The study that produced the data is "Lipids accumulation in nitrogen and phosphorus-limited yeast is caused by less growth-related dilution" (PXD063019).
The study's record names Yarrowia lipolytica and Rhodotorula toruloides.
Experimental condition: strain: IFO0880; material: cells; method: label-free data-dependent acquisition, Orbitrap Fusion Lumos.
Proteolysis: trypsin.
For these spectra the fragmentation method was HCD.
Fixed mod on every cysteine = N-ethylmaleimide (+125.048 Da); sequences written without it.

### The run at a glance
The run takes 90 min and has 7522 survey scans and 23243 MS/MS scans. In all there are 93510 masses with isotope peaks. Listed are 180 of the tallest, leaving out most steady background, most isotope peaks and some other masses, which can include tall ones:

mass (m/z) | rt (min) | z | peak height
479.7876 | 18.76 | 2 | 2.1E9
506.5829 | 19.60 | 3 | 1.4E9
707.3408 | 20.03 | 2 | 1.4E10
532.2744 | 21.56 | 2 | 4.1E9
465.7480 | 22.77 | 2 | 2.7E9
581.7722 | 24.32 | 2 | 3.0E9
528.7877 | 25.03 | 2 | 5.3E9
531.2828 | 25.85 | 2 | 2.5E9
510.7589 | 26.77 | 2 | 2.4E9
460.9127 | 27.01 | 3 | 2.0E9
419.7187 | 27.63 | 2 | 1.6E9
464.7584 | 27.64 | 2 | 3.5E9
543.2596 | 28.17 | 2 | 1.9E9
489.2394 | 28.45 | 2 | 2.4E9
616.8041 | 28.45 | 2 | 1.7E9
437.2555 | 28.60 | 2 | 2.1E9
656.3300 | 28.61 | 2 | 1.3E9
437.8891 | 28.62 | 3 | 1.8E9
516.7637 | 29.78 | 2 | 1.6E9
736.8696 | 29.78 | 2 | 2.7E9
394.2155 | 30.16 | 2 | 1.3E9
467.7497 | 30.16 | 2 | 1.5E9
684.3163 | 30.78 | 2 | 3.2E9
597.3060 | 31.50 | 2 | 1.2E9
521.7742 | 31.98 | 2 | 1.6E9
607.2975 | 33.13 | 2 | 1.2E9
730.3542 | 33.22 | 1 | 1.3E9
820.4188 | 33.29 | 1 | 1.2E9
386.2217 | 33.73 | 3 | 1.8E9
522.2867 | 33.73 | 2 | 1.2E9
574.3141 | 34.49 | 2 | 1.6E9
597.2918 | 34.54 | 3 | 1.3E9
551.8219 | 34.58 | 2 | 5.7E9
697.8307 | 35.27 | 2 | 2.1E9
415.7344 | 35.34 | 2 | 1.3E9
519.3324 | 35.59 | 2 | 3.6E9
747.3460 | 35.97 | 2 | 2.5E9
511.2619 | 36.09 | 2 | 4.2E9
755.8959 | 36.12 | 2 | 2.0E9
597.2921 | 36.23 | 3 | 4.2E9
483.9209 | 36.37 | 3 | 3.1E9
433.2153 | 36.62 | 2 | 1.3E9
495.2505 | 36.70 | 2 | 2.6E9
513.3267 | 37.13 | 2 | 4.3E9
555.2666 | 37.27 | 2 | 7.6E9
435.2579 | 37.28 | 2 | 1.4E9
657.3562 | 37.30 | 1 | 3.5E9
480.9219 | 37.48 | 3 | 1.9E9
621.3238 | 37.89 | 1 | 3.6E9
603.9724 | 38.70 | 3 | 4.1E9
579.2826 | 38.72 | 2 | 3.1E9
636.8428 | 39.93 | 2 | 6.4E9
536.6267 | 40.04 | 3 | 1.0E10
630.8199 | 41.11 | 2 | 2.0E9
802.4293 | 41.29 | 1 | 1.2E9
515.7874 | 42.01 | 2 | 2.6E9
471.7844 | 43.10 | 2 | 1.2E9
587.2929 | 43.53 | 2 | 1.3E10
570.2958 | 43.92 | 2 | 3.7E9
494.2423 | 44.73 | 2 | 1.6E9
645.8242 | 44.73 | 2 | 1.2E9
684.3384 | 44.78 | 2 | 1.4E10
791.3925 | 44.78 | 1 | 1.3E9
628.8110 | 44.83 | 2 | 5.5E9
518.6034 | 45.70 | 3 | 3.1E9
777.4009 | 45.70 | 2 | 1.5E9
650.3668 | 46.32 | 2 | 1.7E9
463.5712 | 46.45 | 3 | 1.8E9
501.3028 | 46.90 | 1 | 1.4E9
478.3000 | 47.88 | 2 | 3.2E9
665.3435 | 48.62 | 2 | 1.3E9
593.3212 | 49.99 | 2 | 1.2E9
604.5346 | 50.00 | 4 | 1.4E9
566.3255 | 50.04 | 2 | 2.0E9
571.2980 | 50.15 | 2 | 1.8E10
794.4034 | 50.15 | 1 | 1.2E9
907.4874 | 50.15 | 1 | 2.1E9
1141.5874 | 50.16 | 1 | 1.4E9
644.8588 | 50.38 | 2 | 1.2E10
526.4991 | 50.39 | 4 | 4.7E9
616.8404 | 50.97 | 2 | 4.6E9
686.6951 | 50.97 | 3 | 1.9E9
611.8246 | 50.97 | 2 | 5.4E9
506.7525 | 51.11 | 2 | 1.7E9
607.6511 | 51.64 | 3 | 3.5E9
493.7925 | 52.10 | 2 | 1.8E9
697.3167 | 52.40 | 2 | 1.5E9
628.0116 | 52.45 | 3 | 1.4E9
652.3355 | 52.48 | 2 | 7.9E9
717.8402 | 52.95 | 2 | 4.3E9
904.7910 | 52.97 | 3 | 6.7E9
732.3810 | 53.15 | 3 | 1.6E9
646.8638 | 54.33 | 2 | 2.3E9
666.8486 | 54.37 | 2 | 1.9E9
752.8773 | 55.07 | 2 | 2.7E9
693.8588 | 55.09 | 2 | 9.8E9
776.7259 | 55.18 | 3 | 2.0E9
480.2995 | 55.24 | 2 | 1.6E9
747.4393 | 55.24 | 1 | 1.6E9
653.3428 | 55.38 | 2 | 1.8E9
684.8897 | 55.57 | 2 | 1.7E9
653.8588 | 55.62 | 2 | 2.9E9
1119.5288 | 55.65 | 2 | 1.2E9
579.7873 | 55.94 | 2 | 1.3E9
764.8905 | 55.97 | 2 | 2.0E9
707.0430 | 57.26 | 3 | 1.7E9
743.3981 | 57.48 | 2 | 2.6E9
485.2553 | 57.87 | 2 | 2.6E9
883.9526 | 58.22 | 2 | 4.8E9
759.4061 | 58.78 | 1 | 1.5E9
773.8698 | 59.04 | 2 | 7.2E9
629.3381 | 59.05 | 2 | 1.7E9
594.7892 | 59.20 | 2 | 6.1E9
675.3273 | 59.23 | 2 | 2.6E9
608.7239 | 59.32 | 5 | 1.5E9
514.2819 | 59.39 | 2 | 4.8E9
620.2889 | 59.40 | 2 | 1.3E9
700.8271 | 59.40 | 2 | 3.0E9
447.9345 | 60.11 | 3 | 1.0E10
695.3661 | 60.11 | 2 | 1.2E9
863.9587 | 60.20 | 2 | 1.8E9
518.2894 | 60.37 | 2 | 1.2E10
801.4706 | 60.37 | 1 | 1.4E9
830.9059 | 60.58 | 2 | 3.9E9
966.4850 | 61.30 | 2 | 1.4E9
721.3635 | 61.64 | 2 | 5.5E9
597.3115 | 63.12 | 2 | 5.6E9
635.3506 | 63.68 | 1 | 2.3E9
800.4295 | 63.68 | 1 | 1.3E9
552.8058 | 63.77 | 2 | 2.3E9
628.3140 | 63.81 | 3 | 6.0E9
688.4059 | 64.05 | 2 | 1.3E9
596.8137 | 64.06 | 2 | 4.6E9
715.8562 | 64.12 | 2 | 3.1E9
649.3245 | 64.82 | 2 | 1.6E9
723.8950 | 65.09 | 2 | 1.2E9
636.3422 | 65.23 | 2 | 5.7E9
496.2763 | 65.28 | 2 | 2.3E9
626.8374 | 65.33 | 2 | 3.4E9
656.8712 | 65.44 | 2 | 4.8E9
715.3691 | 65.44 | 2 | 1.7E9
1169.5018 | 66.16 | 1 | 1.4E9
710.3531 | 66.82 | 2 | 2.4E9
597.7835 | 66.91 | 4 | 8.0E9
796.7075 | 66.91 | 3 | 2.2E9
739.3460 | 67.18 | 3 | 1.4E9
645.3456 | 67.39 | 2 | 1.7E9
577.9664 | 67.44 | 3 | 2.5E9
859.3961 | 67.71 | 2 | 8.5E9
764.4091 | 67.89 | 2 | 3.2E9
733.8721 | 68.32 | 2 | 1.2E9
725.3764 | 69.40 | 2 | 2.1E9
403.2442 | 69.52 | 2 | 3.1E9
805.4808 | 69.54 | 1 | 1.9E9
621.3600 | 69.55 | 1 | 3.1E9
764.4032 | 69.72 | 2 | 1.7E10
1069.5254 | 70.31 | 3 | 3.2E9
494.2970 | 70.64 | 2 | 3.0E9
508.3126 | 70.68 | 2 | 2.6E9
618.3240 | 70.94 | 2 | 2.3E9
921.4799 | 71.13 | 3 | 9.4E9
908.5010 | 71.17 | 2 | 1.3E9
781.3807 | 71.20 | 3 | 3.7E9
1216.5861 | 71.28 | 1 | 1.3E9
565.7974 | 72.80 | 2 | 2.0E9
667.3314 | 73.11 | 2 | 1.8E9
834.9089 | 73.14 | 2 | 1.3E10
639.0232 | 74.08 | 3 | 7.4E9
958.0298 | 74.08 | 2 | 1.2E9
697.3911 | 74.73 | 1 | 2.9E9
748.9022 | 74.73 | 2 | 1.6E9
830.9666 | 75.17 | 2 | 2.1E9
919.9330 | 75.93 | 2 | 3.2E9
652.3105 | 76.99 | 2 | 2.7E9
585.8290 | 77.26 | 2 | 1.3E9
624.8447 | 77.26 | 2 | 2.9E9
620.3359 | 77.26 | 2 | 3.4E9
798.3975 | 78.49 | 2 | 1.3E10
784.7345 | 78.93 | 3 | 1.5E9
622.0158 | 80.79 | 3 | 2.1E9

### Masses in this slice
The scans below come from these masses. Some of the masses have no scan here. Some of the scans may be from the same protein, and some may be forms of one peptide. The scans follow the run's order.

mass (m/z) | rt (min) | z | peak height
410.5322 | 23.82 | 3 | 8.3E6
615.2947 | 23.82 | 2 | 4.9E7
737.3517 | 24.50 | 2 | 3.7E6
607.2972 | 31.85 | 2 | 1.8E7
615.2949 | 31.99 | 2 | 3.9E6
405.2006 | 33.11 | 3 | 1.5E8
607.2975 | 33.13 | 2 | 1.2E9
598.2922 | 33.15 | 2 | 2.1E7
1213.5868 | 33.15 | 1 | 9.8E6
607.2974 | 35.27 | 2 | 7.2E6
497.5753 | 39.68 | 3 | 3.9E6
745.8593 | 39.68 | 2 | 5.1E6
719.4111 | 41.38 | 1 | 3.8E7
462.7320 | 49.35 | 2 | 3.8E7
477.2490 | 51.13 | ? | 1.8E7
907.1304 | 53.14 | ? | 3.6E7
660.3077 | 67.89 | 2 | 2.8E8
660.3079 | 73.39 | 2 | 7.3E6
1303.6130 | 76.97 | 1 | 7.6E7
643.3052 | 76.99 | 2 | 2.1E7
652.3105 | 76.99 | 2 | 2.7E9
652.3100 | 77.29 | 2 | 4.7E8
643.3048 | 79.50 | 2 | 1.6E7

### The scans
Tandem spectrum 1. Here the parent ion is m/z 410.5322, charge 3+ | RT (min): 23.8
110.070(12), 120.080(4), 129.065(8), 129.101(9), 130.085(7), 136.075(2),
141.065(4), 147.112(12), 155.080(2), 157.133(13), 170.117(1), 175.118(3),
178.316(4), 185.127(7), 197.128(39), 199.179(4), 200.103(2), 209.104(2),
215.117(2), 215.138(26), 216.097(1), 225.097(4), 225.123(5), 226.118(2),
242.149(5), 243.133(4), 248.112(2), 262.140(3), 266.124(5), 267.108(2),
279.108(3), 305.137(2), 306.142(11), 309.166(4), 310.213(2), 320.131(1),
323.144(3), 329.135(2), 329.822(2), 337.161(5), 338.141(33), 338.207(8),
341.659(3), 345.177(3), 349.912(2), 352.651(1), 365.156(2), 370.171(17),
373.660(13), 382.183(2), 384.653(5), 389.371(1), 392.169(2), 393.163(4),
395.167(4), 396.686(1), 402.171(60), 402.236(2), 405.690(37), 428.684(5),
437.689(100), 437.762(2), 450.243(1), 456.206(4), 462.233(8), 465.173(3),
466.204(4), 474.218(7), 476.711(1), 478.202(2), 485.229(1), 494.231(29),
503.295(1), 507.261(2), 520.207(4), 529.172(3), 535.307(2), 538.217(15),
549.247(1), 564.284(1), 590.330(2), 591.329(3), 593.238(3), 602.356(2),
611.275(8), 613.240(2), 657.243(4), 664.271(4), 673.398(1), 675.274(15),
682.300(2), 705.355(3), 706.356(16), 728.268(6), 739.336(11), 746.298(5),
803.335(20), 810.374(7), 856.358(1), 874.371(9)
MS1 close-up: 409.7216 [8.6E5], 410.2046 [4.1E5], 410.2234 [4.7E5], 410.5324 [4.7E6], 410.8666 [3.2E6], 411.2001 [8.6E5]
Possible peptides:
  ELLAGAHEM[+15.9949]DK (99%)
Source protein: Glucose-6-phosphate isomerase (AAT19DRAFT_9589, A0A2T0A2N0)
Labelled peaks:
| m/z | ion |
|---|---|
| 147.112 | y1 |
| 262.140 | y2 |
| 538.217 | y4 |
| 675.274 | y5 |
| 338.141 | y5++ |
| 373.660 | y6++ |
| 803.335 | y7 |
| 402.171 | y7++ |
| 874.371 | y8 |
| 437.689 | y8++ |
| 494.231 | y9++ |
| 329.822 | y9+++ |
| 243.133 | b2 |
| 129.101 | y1-H2O |
| 130.085 | y1-NH3 |
| 345.177 | y3-CH4SO |
| 474.218 | y4-CH4SO |
| 520.207 | y4-H2O |
| 611.275 | y5-CH4SO |
| 306.142 | y5-CH4SO++ |
| 329.135 | y5-H2O++ |
| 341.659 | y6-CH4SO++ |
| 739.336 | y7-CH4SO |
| 370.171 | y7-CH4SO++ |
| 393.163 | y7-H2O++ |
| 810.374 | y8-CH4SO |
| 856.358 | y8-H2O |
| 405.690 | y8-CH4SO++ |
| 428.684 | y8-H2O++ |
| 462.233 | y9-CH4SO++ |
| 485.229 | y9-H2O++ |
| 225.123 | b2-H2O |
| 338.207 | b3-H2O |
| 215.138 | a2 |
| 129.065 | int. AG |
| 157.133 | int. LA-CO |
| 185.127 | int. LA |
| 200.103 | int. AGA |
| 209.104 | int. AH |
| 242.149 | int. LAG |
| 266.124 | int. GAH |
| 267.108 | int. HE |
| 337.161 | int. AGAH |
| 395.167 | int. GAHE |
| 529.172 | int. HEM[+15.9949]D |
| 110.070 | imm(H) |

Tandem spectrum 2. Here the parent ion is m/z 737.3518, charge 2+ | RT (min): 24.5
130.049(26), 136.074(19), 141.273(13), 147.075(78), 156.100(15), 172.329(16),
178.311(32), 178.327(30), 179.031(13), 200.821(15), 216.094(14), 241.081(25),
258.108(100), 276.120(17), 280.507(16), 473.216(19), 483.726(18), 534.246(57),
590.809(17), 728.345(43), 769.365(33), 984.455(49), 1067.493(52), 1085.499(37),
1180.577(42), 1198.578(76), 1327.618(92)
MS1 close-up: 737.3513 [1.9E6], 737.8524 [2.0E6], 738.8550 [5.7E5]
Possible peptides:
  YTAHPAQSQTLEQ (99%)
Source protein: Glycolipid transfer protein domain-containing protein (AAT19DRAFT_13578, A0A2T0ABY6)
Labelled peaks:
| m/z | ion |
|---|---|
| 147.075 | y1 |
| 276.120 | y2 |
| 473.216 | b4 |
| 769.365 | b7 |
| 984.455 | b9 |
| 1085.499 | b10 |
| 1198.578 | b11 |
| 1327.618 | b12 |
| 130.049 | y1-NH3 |
| 258.108 | y2-H2O |
| 483.726 | b9-H2O++ |
| 1067.493 | b10-H2O |
| 534.246 | b10-H2O++ |
| 1180.577 | b11-H2O |
| 728.345 | parent-H2O++ |
| 136.074 | imm(Y) |

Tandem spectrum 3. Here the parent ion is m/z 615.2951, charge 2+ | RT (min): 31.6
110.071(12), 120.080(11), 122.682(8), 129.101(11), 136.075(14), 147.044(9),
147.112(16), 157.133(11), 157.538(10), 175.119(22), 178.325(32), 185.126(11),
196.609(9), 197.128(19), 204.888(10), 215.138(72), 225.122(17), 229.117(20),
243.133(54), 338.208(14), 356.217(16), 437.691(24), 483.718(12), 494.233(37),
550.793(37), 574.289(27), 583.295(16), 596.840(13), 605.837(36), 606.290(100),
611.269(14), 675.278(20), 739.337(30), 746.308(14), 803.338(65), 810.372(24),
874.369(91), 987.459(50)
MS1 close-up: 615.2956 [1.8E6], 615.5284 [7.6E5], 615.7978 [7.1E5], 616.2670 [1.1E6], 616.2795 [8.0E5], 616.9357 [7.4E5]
The same neutral mass as scan 1, in a different charge state, but 8 min later. Shared peaks include that scan's b2, y1, y5, y7, y8, y8++ and y9++.
Possible peptides:
  ELLAGAHEM[+15.9949]DK (99%)
Source protein: Glucose-6-phosphate isomerase (AAT19DRAFT_9589, A0A2T0A2N0)
Labelled peaks:
| m/z | ion |
|---|---|
| 147.112 | y1 |
| 675.278 | y5 |
| 746.308 | y6 |
| 803.338 | y7 |
| 874.369 | y8 |
| 437.691 | y8++ |
| 987.459 | y9 |
| 494.233 | y9++ |
| 243.133 | b2 |
| 356.217 | b3 |
| 129.101 | y1-H2O |
| 739.337 | y7-CH4SO |
| 810.372 | y8-CH4SO |
| 225.122 | b2-H2O |
| 338.208 | b3-H2O |
| 215.138 | a2 |
| 583.295 | parent-CH4SO++ |
| 606.290 | parent-H2O++ |
| 110.071 | imm(H) |

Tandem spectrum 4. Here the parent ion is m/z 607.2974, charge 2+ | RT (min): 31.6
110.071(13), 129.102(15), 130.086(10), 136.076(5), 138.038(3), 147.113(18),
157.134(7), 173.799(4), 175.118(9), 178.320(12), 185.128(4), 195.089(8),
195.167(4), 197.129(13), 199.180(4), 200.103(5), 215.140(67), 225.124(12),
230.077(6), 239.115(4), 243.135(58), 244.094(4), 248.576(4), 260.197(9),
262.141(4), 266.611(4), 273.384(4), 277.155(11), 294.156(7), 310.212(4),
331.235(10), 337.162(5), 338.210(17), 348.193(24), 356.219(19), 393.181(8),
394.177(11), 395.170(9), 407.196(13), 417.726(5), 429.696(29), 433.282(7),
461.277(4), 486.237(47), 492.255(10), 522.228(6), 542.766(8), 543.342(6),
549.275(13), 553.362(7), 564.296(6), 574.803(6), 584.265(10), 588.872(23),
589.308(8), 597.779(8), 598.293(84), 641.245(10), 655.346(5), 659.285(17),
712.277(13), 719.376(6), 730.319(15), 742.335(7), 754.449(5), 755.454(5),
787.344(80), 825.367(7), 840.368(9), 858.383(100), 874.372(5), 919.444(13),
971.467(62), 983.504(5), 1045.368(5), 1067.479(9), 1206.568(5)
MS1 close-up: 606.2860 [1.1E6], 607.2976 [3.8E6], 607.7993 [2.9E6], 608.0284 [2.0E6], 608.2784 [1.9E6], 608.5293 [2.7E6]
Compared with scan 1, the neutral mass is about 15.99 Da lighter. The peaks in common include that scan's b2, y1 and y2. Shifted by that mass, divided by the ion's charge: that scan's y4 to 522.228, y5 to 659.285, y7 to 787.344, y7++ to 394.177, y8 to 858.383.
Possible peptides:
  ELLAGAHEMDK (99%)
Source protein: Glucose-6-phosphate isomerase (AAT19DRAFT_9589, A0A2T0A2N0)
Labelled peaks:
| m/z | ion |
|---|---|
| 147.113 | y1 |
| 262.141 | y2 |
| 393.181 | y3 |
| 522.228 | y4 |
| 659.285 | y5 |
| 730.319 | y6 |
| 787.344 | y7 |
| 394.177 | y7++ |
| 858.383 | y8 |
| 429.696 | y8++ |
| 971.467 | y9 |
| 486.237 | y9++ |
| 243.135 | b2 |
| 356.219 | b3 |
| 1067.479 | b10 |
| 129.102 | y1-H2O |
| 130.086 | y1-NH3 |
| 840.368 | y8-H2O |
| 225.124 | b2-H2O |
| 338.210 | b3-H2O |
| 215.140 | a2 |
| 598.293 | parent-H2O++ |
| 157.134 | int. LA-CO |
| 185.128 | int. LA |
| 200.103 | int. AGA |
| 337.162 | int. AGAH |
| 395.170 | int. GAHE |
| 110.071 | imm(H) |

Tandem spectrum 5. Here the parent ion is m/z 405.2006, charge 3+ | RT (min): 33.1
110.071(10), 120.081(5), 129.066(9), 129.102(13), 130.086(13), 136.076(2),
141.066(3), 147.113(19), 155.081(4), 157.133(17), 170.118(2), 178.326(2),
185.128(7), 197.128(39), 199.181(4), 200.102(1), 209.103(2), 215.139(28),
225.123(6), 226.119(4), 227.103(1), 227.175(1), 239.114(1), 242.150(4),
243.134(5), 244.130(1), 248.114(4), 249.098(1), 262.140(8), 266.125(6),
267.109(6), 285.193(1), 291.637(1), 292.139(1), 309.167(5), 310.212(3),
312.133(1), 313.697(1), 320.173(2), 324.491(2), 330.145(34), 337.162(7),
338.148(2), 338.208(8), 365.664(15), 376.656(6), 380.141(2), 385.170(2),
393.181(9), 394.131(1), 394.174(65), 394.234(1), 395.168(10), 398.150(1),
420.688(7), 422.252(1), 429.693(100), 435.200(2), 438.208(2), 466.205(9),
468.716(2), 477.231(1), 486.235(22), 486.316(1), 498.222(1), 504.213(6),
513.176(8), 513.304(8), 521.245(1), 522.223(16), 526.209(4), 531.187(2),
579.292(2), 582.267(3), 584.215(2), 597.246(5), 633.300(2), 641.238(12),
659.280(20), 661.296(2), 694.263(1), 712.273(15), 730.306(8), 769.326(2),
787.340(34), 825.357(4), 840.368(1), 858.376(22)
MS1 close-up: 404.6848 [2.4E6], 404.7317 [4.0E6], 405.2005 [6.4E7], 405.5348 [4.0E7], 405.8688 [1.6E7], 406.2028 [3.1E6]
Same neutral mass as scan 4, at another charge. The peaks in common include that scan's y3, y4, y5, y7, y7++, y8, y8++ and y9++.
Possible peptides:
  ELLAGAHEMDK (99%)
Source protein: Glucose-6-phosphate isomerase (AAT19DRAFT_9589, A0A2T0A2N0)
Labelled peaks:
| m/z | ion |
|---|---|
| 147.113 | y1 |
| 262.140 | y2 |
| 393.181 | y3 |
| 522.223 | y4 |
| 659.280 | y5 |
| 330.145 | y5++ |
| 365.664 | y6++ |
| 787.340 | y7 |
| 394.174 | y7++ |
| 858.376 | y8 |
| 429.693 | y8++ |
| 486.235 | y9++ |
| 324.491 | y9+++ |
| 243.134 | b2 |
| 129.102 | y1-H2O |
| 130.086 | y1-NH3 |
| 244.130 | y2-H2O |
| 504.213 | y4-H2O |
| 769.326 | y7-H2O |
| 385.170 | y7-H2O++ |
| 840.368 | y8-H2O |
| 420.688 | y8-H2O++ |
| 477.231 | y9-H2O++ |
| 225.123 | b2-H2O |
| 338.208 | b3-H2O |
| 215.139 | a2 |
| 129.066 | int. AG |
| 157.133 | int. LA-CO |
| 185.128 | int. LA |
| 199.181 | int. LL-CO |
| 200.102 | int. AGA |
| 209.103 | int. AH |
| 227.175 | int. LL |
| 239.114 | int. HE-CO |
| 242.150 | int. LAG |
| 249.098 | int. HE-H2O |
| 266.125 | int. GAH |
| 267.109 | int. HE |
| 337.162 | int. AGAH |
| 338.148 | int. AHE |
| 380.141 | int. HEM-H2O |
| 395.168 | int. GAHE |
| 398.150 | int. HEM |
| 513.176 | int. HEMD |
| 110.071 | imm(H) |

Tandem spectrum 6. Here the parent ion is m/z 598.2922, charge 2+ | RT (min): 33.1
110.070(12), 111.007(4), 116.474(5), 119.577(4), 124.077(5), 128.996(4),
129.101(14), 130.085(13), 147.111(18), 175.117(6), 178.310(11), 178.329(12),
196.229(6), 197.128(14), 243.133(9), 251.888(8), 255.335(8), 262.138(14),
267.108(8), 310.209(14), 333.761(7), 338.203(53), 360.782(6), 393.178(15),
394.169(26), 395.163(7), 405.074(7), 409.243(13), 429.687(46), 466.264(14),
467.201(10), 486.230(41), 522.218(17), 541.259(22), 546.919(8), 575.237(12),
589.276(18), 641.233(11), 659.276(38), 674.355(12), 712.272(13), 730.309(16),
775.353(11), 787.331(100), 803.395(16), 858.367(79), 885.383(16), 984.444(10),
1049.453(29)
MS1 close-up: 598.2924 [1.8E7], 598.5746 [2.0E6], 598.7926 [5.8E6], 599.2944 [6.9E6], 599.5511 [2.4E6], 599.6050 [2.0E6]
Compared with scan 5, this peptide measures about 18.01 Da lighter. The peaks in common include scan 5's y3, y4, y5, y7, y7++, y8, y8++ and y9++.
Possible peptides:
  [-18.0106]-ELLAGAHEMDK (75%)
Source protein: Glucose-6-phosphate isomerase (AAT19DRAFT_9589, A0A2T0A2N0), if the peptide is right
Labelled peaks:
| m/z | ion |
|---|---|
| 147.111 | y1 |
| 262.138 | y2 |
| 393.178 | y3 |
| 522.218 | y4 |
| 659.276 | y5 |
| 730.309 | y6 |
| 787.331 | y7 |
| 394.169 | y7++ |
| 858.367 | y8 |
| 429.687 | y8++ |
| 486.230 | y9++ |
| 338.203 | b3 |
| 409.243 | b4 |
| 466.264 | b5 |
| 674.355 | b7 |
| 803.395 | b8 |
| 1049.453 | b10 |
| 129.101 | y1-H2O |
| 130.085 | y1-NH3 |
| 197.128 | a2 |
| 310.209 | a3 |
| 589.276 | parent-H2O++ |
| 267.108 | int. HE |
| 395.163 | int. GAHE |
| 110.070 | imm(H) |

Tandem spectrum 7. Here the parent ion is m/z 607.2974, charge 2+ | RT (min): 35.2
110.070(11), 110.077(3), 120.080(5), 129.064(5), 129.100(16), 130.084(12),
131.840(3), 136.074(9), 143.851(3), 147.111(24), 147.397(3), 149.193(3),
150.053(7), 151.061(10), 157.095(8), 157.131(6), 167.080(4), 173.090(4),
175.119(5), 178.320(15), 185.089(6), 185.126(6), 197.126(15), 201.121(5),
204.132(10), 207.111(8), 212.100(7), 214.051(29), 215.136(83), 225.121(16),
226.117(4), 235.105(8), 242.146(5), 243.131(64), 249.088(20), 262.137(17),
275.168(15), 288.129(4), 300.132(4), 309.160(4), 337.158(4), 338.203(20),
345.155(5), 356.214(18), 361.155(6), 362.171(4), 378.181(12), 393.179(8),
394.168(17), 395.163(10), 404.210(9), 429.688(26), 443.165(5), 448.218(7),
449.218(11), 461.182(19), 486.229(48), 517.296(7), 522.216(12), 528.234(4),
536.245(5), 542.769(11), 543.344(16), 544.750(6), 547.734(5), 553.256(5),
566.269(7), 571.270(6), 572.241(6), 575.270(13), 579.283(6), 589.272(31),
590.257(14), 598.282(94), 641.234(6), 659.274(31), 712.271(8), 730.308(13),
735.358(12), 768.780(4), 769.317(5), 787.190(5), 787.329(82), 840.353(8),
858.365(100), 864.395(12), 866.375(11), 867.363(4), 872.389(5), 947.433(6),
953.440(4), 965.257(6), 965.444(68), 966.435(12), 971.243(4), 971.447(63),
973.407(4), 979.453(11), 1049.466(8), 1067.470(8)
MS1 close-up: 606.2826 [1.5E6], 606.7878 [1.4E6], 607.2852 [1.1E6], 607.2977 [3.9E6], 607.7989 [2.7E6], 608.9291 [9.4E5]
Same precursor as scan 4, but 4 min later. Shared peaks include scan 4's y5, y6, y7, y7++, y8, y8++, y9 and y9++.
Possible peptides:
  ELLAGAHEMDK (99%)
Source protein: Glucose-6-phosphate isomerase (AAT19DRAFT_9589, A0A2T0A2N0)
Labelled peaks:
| m/z | ion |
|---|---|
| 147.111 | y1 |
| 262.137 | y2 |
| 393.179 | y3 |
| 522.216 | y4 |
| 659.274 | y5 |
| 730.308 | y6 |
| 787.329 | y7 |
| 394.168 | y7++ |
| 858.365 | y8 |
| 429.688 | y8++ |
| 971.447 | y9 |
| 486.229 | y9++ |
| 542.769 | y10++ |
| 243.131 | b2 |
| 356.214 | b3 |
| 1067.470 | b10 |
| 129.100 | y1-H2O |
| 130.084 | y1-NH3 |
| 769.317 | y7-H2O |
| 840.353 | y8-H2O |
| 953.440 | y9-H2O |
| 225.121 | b2-H2O |
| 338.203 | b3-H2O |
| 1049.466 | b10-H2O |
| 215.136 | a2 |
| 598.282 | parent-H2O++ |
| 129.064 | int. AG |
| 157.131 | int. LA-CO |
| 185.126 | int. LA |
| 242.146 | int. LAG |
| 337.158 | int. AGAH |
| 395.163 | int. GAHE |
| 110.070 | imm(H) |

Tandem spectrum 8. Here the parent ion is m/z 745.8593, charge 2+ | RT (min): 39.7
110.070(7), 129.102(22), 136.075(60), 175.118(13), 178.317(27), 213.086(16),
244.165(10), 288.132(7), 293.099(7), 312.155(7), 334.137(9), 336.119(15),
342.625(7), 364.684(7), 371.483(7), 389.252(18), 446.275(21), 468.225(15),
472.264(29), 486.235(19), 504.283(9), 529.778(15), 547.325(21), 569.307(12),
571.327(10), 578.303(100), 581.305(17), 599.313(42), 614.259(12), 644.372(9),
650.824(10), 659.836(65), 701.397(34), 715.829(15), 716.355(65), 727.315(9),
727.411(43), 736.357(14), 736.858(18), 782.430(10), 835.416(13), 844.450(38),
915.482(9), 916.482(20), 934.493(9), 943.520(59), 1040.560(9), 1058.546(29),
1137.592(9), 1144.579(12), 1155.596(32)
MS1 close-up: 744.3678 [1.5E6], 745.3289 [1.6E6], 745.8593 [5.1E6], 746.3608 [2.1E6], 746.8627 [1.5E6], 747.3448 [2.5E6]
Possible peptides:
  GDYPDVKPDDLTR (99%)
Source protein: a variant or close relative of GDP/GTP exchange factor Sec2p (Rt10032_c09g3883, A0A511KJ09)
Labelled peaks:
| m/z | ion |
|---|---|
| 175.118 | y1 |
| 389.252 | y3 |
| 504.283 | y4 |
| 716.355 | y6 |
| 844.450 | y7 |
| 943.520 | y8 |
| 472.264 | y8++ |
| 1058.546 | y9 |
| 529.778 | y9++ |
| 1155.596 | y10 |
| 578.303 | y10++ |
| 659.836 | y11++ |
| 336.119 | b3 |
| 1137.592 | y10-H2O |
| 569.307 | y10-H2O++ |
| 650.824 | y11-H2O++ |
| 736.858 | parent-H2O++ |
| 213.086 | int. PD |
| 312.155 | int. PDV |
| 136.075 | imm(Y) |

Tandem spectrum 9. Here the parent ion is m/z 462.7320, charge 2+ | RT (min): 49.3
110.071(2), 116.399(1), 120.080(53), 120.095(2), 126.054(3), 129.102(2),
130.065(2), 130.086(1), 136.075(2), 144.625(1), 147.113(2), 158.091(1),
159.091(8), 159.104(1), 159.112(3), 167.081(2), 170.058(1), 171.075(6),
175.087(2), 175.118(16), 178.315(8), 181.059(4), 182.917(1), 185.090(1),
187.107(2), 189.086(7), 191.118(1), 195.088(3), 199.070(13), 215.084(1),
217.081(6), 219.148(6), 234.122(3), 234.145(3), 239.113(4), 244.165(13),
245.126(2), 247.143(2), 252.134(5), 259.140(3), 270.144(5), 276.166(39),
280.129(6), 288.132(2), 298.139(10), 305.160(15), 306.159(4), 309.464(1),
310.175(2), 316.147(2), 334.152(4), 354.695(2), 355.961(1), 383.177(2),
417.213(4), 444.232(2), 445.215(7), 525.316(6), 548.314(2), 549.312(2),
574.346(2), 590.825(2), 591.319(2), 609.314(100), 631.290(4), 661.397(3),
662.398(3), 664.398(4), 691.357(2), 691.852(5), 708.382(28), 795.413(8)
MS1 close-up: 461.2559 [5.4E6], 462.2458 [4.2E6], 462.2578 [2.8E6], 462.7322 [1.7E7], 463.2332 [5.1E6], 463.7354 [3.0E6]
Possible peptides:
  ESVFWTR (99%)
Source protein: GDP/GTP exchange factor Sec2p (Rt10032_c09g3883, A0A511KJ09)
Labelled peaks:
| m/z | ion |
|---|---|
| 175.118 | y1 |
| 276.166 | y2 |
| 609.314 | y4 |
| 305.160 | y4++ |
| 708.382 | y5 |
| 354.695 | y5++ |
| 795.413 | y6 |
| 217.081 | b2 |
| 316.147 | b3 |
| 158.091 | y1-NH3 |
| 259.140 | y2-NH3 |
| 444.232 | y3-H2O |
| 691.357 | y5-NH3 |
| 199.070 | b2-H2O |
| 298.139 | b3-H2O |
| 631.290 | b5-H2O |
| 189.086 | a2 |
| 159.112 | int. SV-CO |
| 187.107 | int. SV |
| 219.148 | int. VF-CO |
| 247.143 | int. VF |
| 288.132 | int. WT |
| 306.159 | int. FW-CO |
| 334.152 | int. FW |
| 120.080 | imm(F) |
| 159.091 | imm(W) |

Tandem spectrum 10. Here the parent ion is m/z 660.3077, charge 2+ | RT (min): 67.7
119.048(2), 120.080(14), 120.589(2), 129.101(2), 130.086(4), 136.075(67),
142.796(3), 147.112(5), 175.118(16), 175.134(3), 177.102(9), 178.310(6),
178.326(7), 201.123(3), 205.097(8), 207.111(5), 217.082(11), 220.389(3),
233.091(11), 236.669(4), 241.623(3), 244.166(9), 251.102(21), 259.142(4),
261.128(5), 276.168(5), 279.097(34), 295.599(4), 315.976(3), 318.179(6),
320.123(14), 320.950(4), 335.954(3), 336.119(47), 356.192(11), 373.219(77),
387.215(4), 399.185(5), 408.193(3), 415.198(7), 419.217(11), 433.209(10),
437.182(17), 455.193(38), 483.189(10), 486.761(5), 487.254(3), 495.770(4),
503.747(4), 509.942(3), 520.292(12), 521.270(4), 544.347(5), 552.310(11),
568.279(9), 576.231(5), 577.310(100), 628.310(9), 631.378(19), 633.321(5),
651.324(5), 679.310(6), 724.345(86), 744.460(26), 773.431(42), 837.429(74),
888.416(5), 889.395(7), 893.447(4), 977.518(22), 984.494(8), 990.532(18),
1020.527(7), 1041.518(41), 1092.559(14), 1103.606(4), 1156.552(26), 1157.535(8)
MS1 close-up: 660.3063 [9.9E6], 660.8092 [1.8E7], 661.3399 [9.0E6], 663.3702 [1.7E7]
Possible peptides:
  YDGFLM[+15.9949]GFPTR (99%)
Source protein: GDP/GTP exchange factor Sec2p (Rt10032_c09g3883, A0A511KJ09)
Labelled peaks:
| m/z | ion |
|---|---|
| 175.118 | y1 |
| 276.168 | y2 |
| 373.219 | y3 |
| 520.292 | y4 |
| 577.310 | y5 |
| 724.345 | y6 |
| 837.429 | y7 |
| 419.217 | y7++ |
| 984.494 | y8 |
| 1041.518 | y9 |
| 521.270 | y9++ |
| 1156.552 | y10 |
| 279.097 | b2 |
| 336.119 | b3 |
| 483.189 | b4 |
| 259.142 | y2-NH3 |
| 356.192 | y3-NH3 |
| 773.431 | y7-CH4SO |
| 977.518 | y9-CH4SO |
| 679.310 | b6-CH4SO |
| 251.102 | a2 |
| 455.193 | a4 |
| 628.310 | parent-CH4SO++ |
| 177.102 | int. GF-CO |
| 205.097 | int. GF |
| 261.128 | int. LM[+15.9949] |
| 318.179 | int. GFL |
| 320.123 | int. DGF |
| 408.193 | int. FLM[+15.9949] |
| 433.209 | int. DGFL |
| 120.080 | imm(F) |
| 136.075 | imm(Y) |

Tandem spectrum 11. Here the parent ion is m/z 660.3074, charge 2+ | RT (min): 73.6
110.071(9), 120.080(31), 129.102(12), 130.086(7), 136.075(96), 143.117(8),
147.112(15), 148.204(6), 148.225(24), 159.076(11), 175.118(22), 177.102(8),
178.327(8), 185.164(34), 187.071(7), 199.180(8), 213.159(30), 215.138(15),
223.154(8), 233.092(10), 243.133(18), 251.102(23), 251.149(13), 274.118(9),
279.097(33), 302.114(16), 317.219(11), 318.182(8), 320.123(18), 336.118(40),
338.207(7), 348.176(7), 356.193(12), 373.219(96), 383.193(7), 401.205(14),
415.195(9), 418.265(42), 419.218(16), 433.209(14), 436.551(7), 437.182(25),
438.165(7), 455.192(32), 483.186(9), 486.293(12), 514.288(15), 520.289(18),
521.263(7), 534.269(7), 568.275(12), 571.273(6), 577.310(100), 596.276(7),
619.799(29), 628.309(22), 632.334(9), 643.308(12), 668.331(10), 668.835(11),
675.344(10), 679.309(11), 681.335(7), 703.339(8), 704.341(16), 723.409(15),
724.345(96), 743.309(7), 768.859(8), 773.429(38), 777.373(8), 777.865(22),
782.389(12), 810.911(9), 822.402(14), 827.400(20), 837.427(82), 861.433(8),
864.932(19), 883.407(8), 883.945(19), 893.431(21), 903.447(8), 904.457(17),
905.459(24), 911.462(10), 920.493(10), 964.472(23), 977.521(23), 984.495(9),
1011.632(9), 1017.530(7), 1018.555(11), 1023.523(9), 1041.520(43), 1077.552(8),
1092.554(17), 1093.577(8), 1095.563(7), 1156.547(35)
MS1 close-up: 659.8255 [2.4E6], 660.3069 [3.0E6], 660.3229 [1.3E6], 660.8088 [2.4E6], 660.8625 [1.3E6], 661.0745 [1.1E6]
The same precursor as scan 10, but 6 min later. The peaks in common include scan 10's y5, y6, y7, y7++, y8, y9, y9++ and y10.
Possible peptides:
  YDGFLM[+15.9949]GFPTR (99%)
Source protein: GDP/GTP exchange factor Sec2p (Rt10032_c09g3883, A0A511KJ09)
Labelled peaks:
| m/z | ion |
|---|---|
| 175.118 | y1 |
| 373.219 | y3 |
| 520.289 | y4 |
| 577.310 | y5 |
| 724.345 | y6 |
| 837.427 | y7 |
| 419.218 | y7++ |
| 984.495 | y8 |
| 1041.520 | y9 |
| 521.263 | y9++ |
| 1156.547 | y10 |
| 279.097 | b2 |
| 336.118 | b3 |
| 483.186 | b4 |
| 596.276 | b5 |
| 743.309 | b6 |
| 356.193 | y3-NH3 |
| 773.429 | y7-CH4SO |
| 920.493 | y8-CH4SO |
| 977.521 | y9-CH4SO |
| 1092.554 | y10-CH4SO |
| 679.309 | b6-CH4SO |
| 251.102 | a2 |
| 455.192 | a4 |
| 568.275 | a5 |
| 628.309 | parent-CH4SO++ |
| 318.182 | int. GFL |
| 320.123 | int. DGF |
| 433.209 | int. DGFL |
| 120.080 | imm(F) |
| 136.075 | imm(Y) |

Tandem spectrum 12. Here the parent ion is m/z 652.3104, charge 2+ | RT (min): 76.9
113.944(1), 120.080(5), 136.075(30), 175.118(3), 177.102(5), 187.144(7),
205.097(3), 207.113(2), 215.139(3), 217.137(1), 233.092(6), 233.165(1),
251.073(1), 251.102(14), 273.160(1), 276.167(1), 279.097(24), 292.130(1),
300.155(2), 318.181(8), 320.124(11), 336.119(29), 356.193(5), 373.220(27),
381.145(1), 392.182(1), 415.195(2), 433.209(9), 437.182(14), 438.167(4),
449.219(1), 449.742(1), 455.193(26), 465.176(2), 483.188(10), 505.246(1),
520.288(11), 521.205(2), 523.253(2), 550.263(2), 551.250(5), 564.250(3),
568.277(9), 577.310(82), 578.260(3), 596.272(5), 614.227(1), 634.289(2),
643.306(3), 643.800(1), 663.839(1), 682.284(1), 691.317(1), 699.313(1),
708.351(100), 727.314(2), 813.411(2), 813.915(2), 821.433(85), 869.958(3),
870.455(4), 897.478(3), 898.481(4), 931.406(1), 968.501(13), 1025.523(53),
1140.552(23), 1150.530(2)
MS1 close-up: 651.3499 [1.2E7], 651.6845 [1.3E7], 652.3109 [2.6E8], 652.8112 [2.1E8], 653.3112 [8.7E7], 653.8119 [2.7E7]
Against scan 11, the neutral mass is about 15.99 Da lighter. Shared peaks include that scan's b2, b3, b4, b5, y1, y3, y4 and y5. Moved by the same mass: scan 11's b6 to 727.314, y6 to 708.351, y7 to 821.433, y8 to 968.501, y9 to 1025.523.
Possible peptides:
  YDGFLMGFPTR (99%)
Source protein: GDP/GTP exchange factor Sec2p (Rt10032_c09g3883, A0A511KJ09)
Labelled peaks:
| m/z | ion |
|---|---|
| 175.118 | y1 |
| 276.167 | y2 |
| 373.220 | y3 |
| 520.288 | y4 |
| 577.310 | y5 |
| 708.351 | y6 |
| 821.433 | y7 |
| 968.501 | y8 |
| 1025.523 | y9 |
| 1140.552 | y10 |
| 279.097 | b2 |
| 336.119 | b3 |
| 483.188 | b4 |
| 596.272 | b5 |
| 727.314 | b6 |
| 931.406 | b8 |
| 356.193 | y3-NH3 |
| 691.317 | y6-NH3 |
| 465.176 | b4-H2O |
| 578.260 | b5-H2O |
| 251.102 | a2 |
| 455.193 | a4 |
| 568.277 | a5 |
| 699.313 | a6 |
| 643.306 | parent-H2O++ |
| 643.800 | parent-NH3++ |
| 177.102 | int. GF-CO |
| 205.097 | int. GF |
| 318.181 | int. GFL |
| 320.124 | int. DGF |
| 433.209 | int. DGFL |
| 449.219 | int. GFLM |
| 120.080 | imm(F) |
| 136.075 | imm(Y) |

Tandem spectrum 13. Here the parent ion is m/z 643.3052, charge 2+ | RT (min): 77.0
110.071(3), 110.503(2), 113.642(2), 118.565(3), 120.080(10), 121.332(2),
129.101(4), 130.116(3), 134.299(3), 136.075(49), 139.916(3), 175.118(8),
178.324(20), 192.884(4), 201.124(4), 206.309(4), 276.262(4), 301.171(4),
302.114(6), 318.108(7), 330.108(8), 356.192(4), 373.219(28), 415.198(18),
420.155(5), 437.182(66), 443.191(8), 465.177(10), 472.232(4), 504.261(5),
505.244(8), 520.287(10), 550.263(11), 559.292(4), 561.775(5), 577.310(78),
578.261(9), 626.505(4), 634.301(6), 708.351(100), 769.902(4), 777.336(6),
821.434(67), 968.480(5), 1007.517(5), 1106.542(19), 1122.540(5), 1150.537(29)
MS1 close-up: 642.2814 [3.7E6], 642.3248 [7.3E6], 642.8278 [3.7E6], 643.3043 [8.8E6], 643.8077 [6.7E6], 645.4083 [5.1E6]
Possible peptides:
  YD[-18.0106]GFLMGFPTR (50%)
Source protein: GDP/GTP exchange factor Sec2p (Rt10032_c09g3883, A0A511KJ09), if the peptide is right
Labelled peaks:
| m/z | ion |
|---|---|
| 175.118 | y1 |
| 373.219 | y3 |
| 520.287 | y4 |
| 577.310 | y5 |
| 708.351 | y6 |
| 821.434 | y7 |
| 1122.540 | y10 |
| 561.775 | y10++ |
| 318.108 | b3 |
| 465.177 | b4 |
| 578.261 | b5 |
| 356.192 | y3-NH3 |
| 1007.517 | y9-H2O |
| 504.261 | y9-H2O++ |
| 437.182 | a4 |
| 550.263 | a5 |
| 634.301 | parent-H2O++ |
| 302.114 | int. D[-18.0106]GF |
| 415.198 | int. D[-18.0106]GFL |
| 120.080 | imm(F) |
| 136.075 | imm(Y) |

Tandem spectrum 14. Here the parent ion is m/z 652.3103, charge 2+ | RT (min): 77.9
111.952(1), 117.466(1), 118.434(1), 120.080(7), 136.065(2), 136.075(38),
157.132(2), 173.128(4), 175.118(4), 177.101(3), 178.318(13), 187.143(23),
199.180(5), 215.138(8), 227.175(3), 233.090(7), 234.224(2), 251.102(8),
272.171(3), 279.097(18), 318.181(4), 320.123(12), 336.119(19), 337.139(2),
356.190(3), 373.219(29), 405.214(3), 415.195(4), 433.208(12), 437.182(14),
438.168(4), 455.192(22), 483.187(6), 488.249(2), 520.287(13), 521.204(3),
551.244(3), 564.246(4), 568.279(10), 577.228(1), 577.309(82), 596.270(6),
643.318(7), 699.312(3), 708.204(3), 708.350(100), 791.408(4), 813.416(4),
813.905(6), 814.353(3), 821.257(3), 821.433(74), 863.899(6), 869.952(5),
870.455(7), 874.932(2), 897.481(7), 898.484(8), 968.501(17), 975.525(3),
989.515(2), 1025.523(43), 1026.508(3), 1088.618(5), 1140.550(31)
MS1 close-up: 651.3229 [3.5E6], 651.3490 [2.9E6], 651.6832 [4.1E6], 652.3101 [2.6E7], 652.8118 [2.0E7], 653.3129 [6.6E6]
Same precursor as scan 12. The peaks in common include scan 12's y3, y4, y5, y6, y7, y8, y9 and y10.
Possible peptides:
  YDGFLMGFPTR (99%)
Source protein: GDP/GTP exchange factor Sec2p (Rt10032_c09g3883, A0A511KJ09)
Labelled peaks:
| m/z | ion |
|---|---|
| 175.118 | y1 |
| 373.219 | y3 |
| 520.287 | y4 |
| 577.309 | y5 |
| 708.350 | y6 |
| 821.433 | y7 |
| 968.501 | y8 |
| 1025.523 | y9 |
| 1140.550 | y10 |
| 279.097 | b2 |
| 336.119 | b3 |
| 483.187 | b4 |
| 596.270 | b5 |
| 356.190 | y3-NH3 |
| 251.102 | a2 |
| 455.192 | a4 |
| 568.279 | a5 |
| 318.181 | int. GFL |
| 320.123 | int. DGF |
| 433.208 | int. DGFL |
| 120.080 | imm(F) |
| 136.075 | imm(Y) |

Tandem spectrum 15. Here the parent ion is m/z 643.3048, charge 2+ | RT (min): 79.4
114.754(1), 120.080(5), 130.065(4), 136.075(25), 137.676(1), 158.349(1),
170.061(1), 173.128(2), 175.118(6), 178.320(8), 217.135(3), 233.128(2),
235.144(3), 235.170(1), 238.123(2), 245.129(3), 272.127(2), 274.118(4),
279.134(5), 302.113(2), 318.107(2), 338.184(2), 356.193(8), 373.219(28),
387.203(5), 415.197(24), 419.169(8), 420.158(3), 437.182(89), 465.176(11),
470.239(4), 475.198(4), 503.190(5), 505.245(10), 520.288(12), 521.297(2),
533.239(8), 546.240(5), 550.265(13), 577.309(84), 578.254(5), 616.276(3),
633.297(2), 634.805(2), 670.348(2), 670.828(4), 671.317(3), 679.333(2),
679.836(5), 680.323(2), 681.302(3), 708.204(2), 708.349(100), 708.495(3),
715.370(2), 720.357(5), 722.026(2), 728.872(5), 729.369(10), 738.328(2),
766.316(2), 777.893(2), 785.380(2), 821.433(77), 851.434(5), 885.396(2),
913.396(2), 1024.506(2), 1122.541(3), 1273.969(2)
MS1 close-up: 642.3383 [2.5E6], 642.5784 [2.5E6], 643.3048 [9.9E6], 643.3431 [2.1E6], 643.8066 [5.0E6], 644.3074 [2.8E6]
Against scan 14, the neutral mass is about 18.01 Da lighter. Shared peaks include that scan's y1, y3, y4, y5, y6 and y7. Shifted by that mass: that scan's b3 to 318.107, b4 to 465.176, b5 to 578.254, y10 to 1122.541.
Possible peptides:
  YD[-18.0106]GFLMGFPTR (85%)
Source protein: GDP/GTP exchange factor Sec2p (Rt10032_c09g3883, A0A511KJ09)
Labelled peaks:
| m/z | ion |
|---|---|
| 175.118 | y1 |
| 373.219 | y3 |
| 520.288 | y4 |
| 577.309 | y5 |
| 708.349 | y6 |
| 821.433 | y7 |
| 1122.541 | y10 |
| 318.107 | b3 |
| 465.176 | b4 |
| 578.254 | b5 |
| 766.316 | b7 |
| 913.396 | b8 |
| 356.193 | y3-NH3 |
| 437.182 | a4 |
| 550.265 | a5 |
| 738.328 | a7 |
| 885.396 | a8 |
| 217.135 | int. LM-CO |
| 245.129 | int. LM |
| 302.113 | int. D[-18.0106]GF |
| 415.197 | int. D[-18.0106]GFL |
| 120.080 | imm(F) |
| 136.075 | imm(Y) |

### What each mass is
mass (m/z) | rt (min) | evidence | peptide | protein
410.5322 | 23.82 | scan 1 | ELLAGAHEM[+15.9949]DK | Glucose-6-phosphate isomerase (A0A2T0A2N0)
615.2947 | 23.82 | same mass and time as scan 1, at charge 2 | ELLAGAHEM[+15.9949]DK | Glucose-6-phosphate isomerase (A0A2T0A2N0)
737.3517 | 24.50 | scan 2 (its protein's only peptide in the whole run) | YTAHPAQSQTLEQ | Glycolipid transfer protein domain-containing protein (A0A2T0ABY6) (rests on one peptide)
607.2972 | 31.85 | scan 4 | ELLAGAHEMDK | Glucose-6-phosphate isomerase (A0A2T0A2N0)
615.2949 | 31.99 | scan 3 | ELLAGAHEM[+15.9949]DK | Glucose-6-phosphate isomerase (A0A2T0A2N0)
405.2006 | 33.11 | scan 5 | ELLAGAHEMDK | Glucose-6-phosphate isomerase (A0A2T0A2N0)
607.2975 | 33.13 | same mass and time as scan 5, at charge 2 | ELLAGAHEMDK | Glucose-6-phosphate isomerase (A0A2T0A2N0)
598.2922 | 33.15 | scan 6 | [-18.0106]-ELLAGAHEMDK (uncertain) | Glucose-6-phosphate isomerase (A0A2T0A2N0), if the peptide is right
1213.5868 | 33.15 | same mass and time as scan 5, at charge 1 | ELLAGAHEMDK | Glucose-6-phosphate isomerase (A0A2T0A2N0)
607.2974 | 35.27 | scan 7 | ELLAGAHEMDK | Glucose-6-phosphate isomerase (A0A2T0A2N0)
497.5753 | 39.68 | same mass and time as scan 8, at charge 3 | GDYPDVKPDDLTR | a variant or close relative of GDP/GTP exchange factor Sec2p (A0A511KJ09)
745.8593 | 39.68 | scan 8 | GDYPDVKPDDLTR | a variant or close relative of GDP/GTP exchange factor Sec2p (A0A511KJ09)
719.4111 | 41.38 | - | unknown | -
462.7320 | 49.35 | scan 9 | ESVFWTR | GDP/GTP exchange factor Sec2p (A0A511KJ09)
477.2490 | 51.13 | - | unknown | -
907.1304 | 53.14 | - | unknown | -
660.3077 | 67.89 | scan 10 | YDGFLM[+15.9949]GFPTR | GDP/GTP exchange factor Sec2p (A0A511KJ09)
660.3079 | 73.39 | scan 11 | YDGFLM[+15.9949]GFPTR | GDP/GTP exchange factor Sec2p (A0A511KJ09)
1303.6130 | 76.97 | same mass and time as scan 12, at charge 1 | YDGFLMGFPTR | GDP/GTP exchange factor Sec2p (A0A511KJ09)
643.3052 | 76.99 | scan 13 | YD[-18.0106]GFLMGFPTR (only a guess) | GDP/GTP exchange factor Sec2p (A0A511KJ09), if the peptide is right
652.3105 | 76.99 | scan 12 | YDGFLMGFPTR | GDP/GTP exchange factor Sec2p (A0A511KJ09)
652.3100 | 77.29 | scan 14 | YDGFLMGFPTR | GDP/GTP exchange factor Sec2p (A0A511KJ09)
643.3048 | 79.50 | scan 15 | YD[-18.0106]GFLMGFPTR | GDP/GTP exchange factor Sec2p (A0A511KJ09)

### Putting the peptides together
- Scans 8, 9, 10, 11, 12, 14 and 15: 3 peptides of GDP/GTP exchange factor Sec2p (Rt10032_c09g3883, A0A511KJ09) or of its close relatives. Scan 13 may belong here too.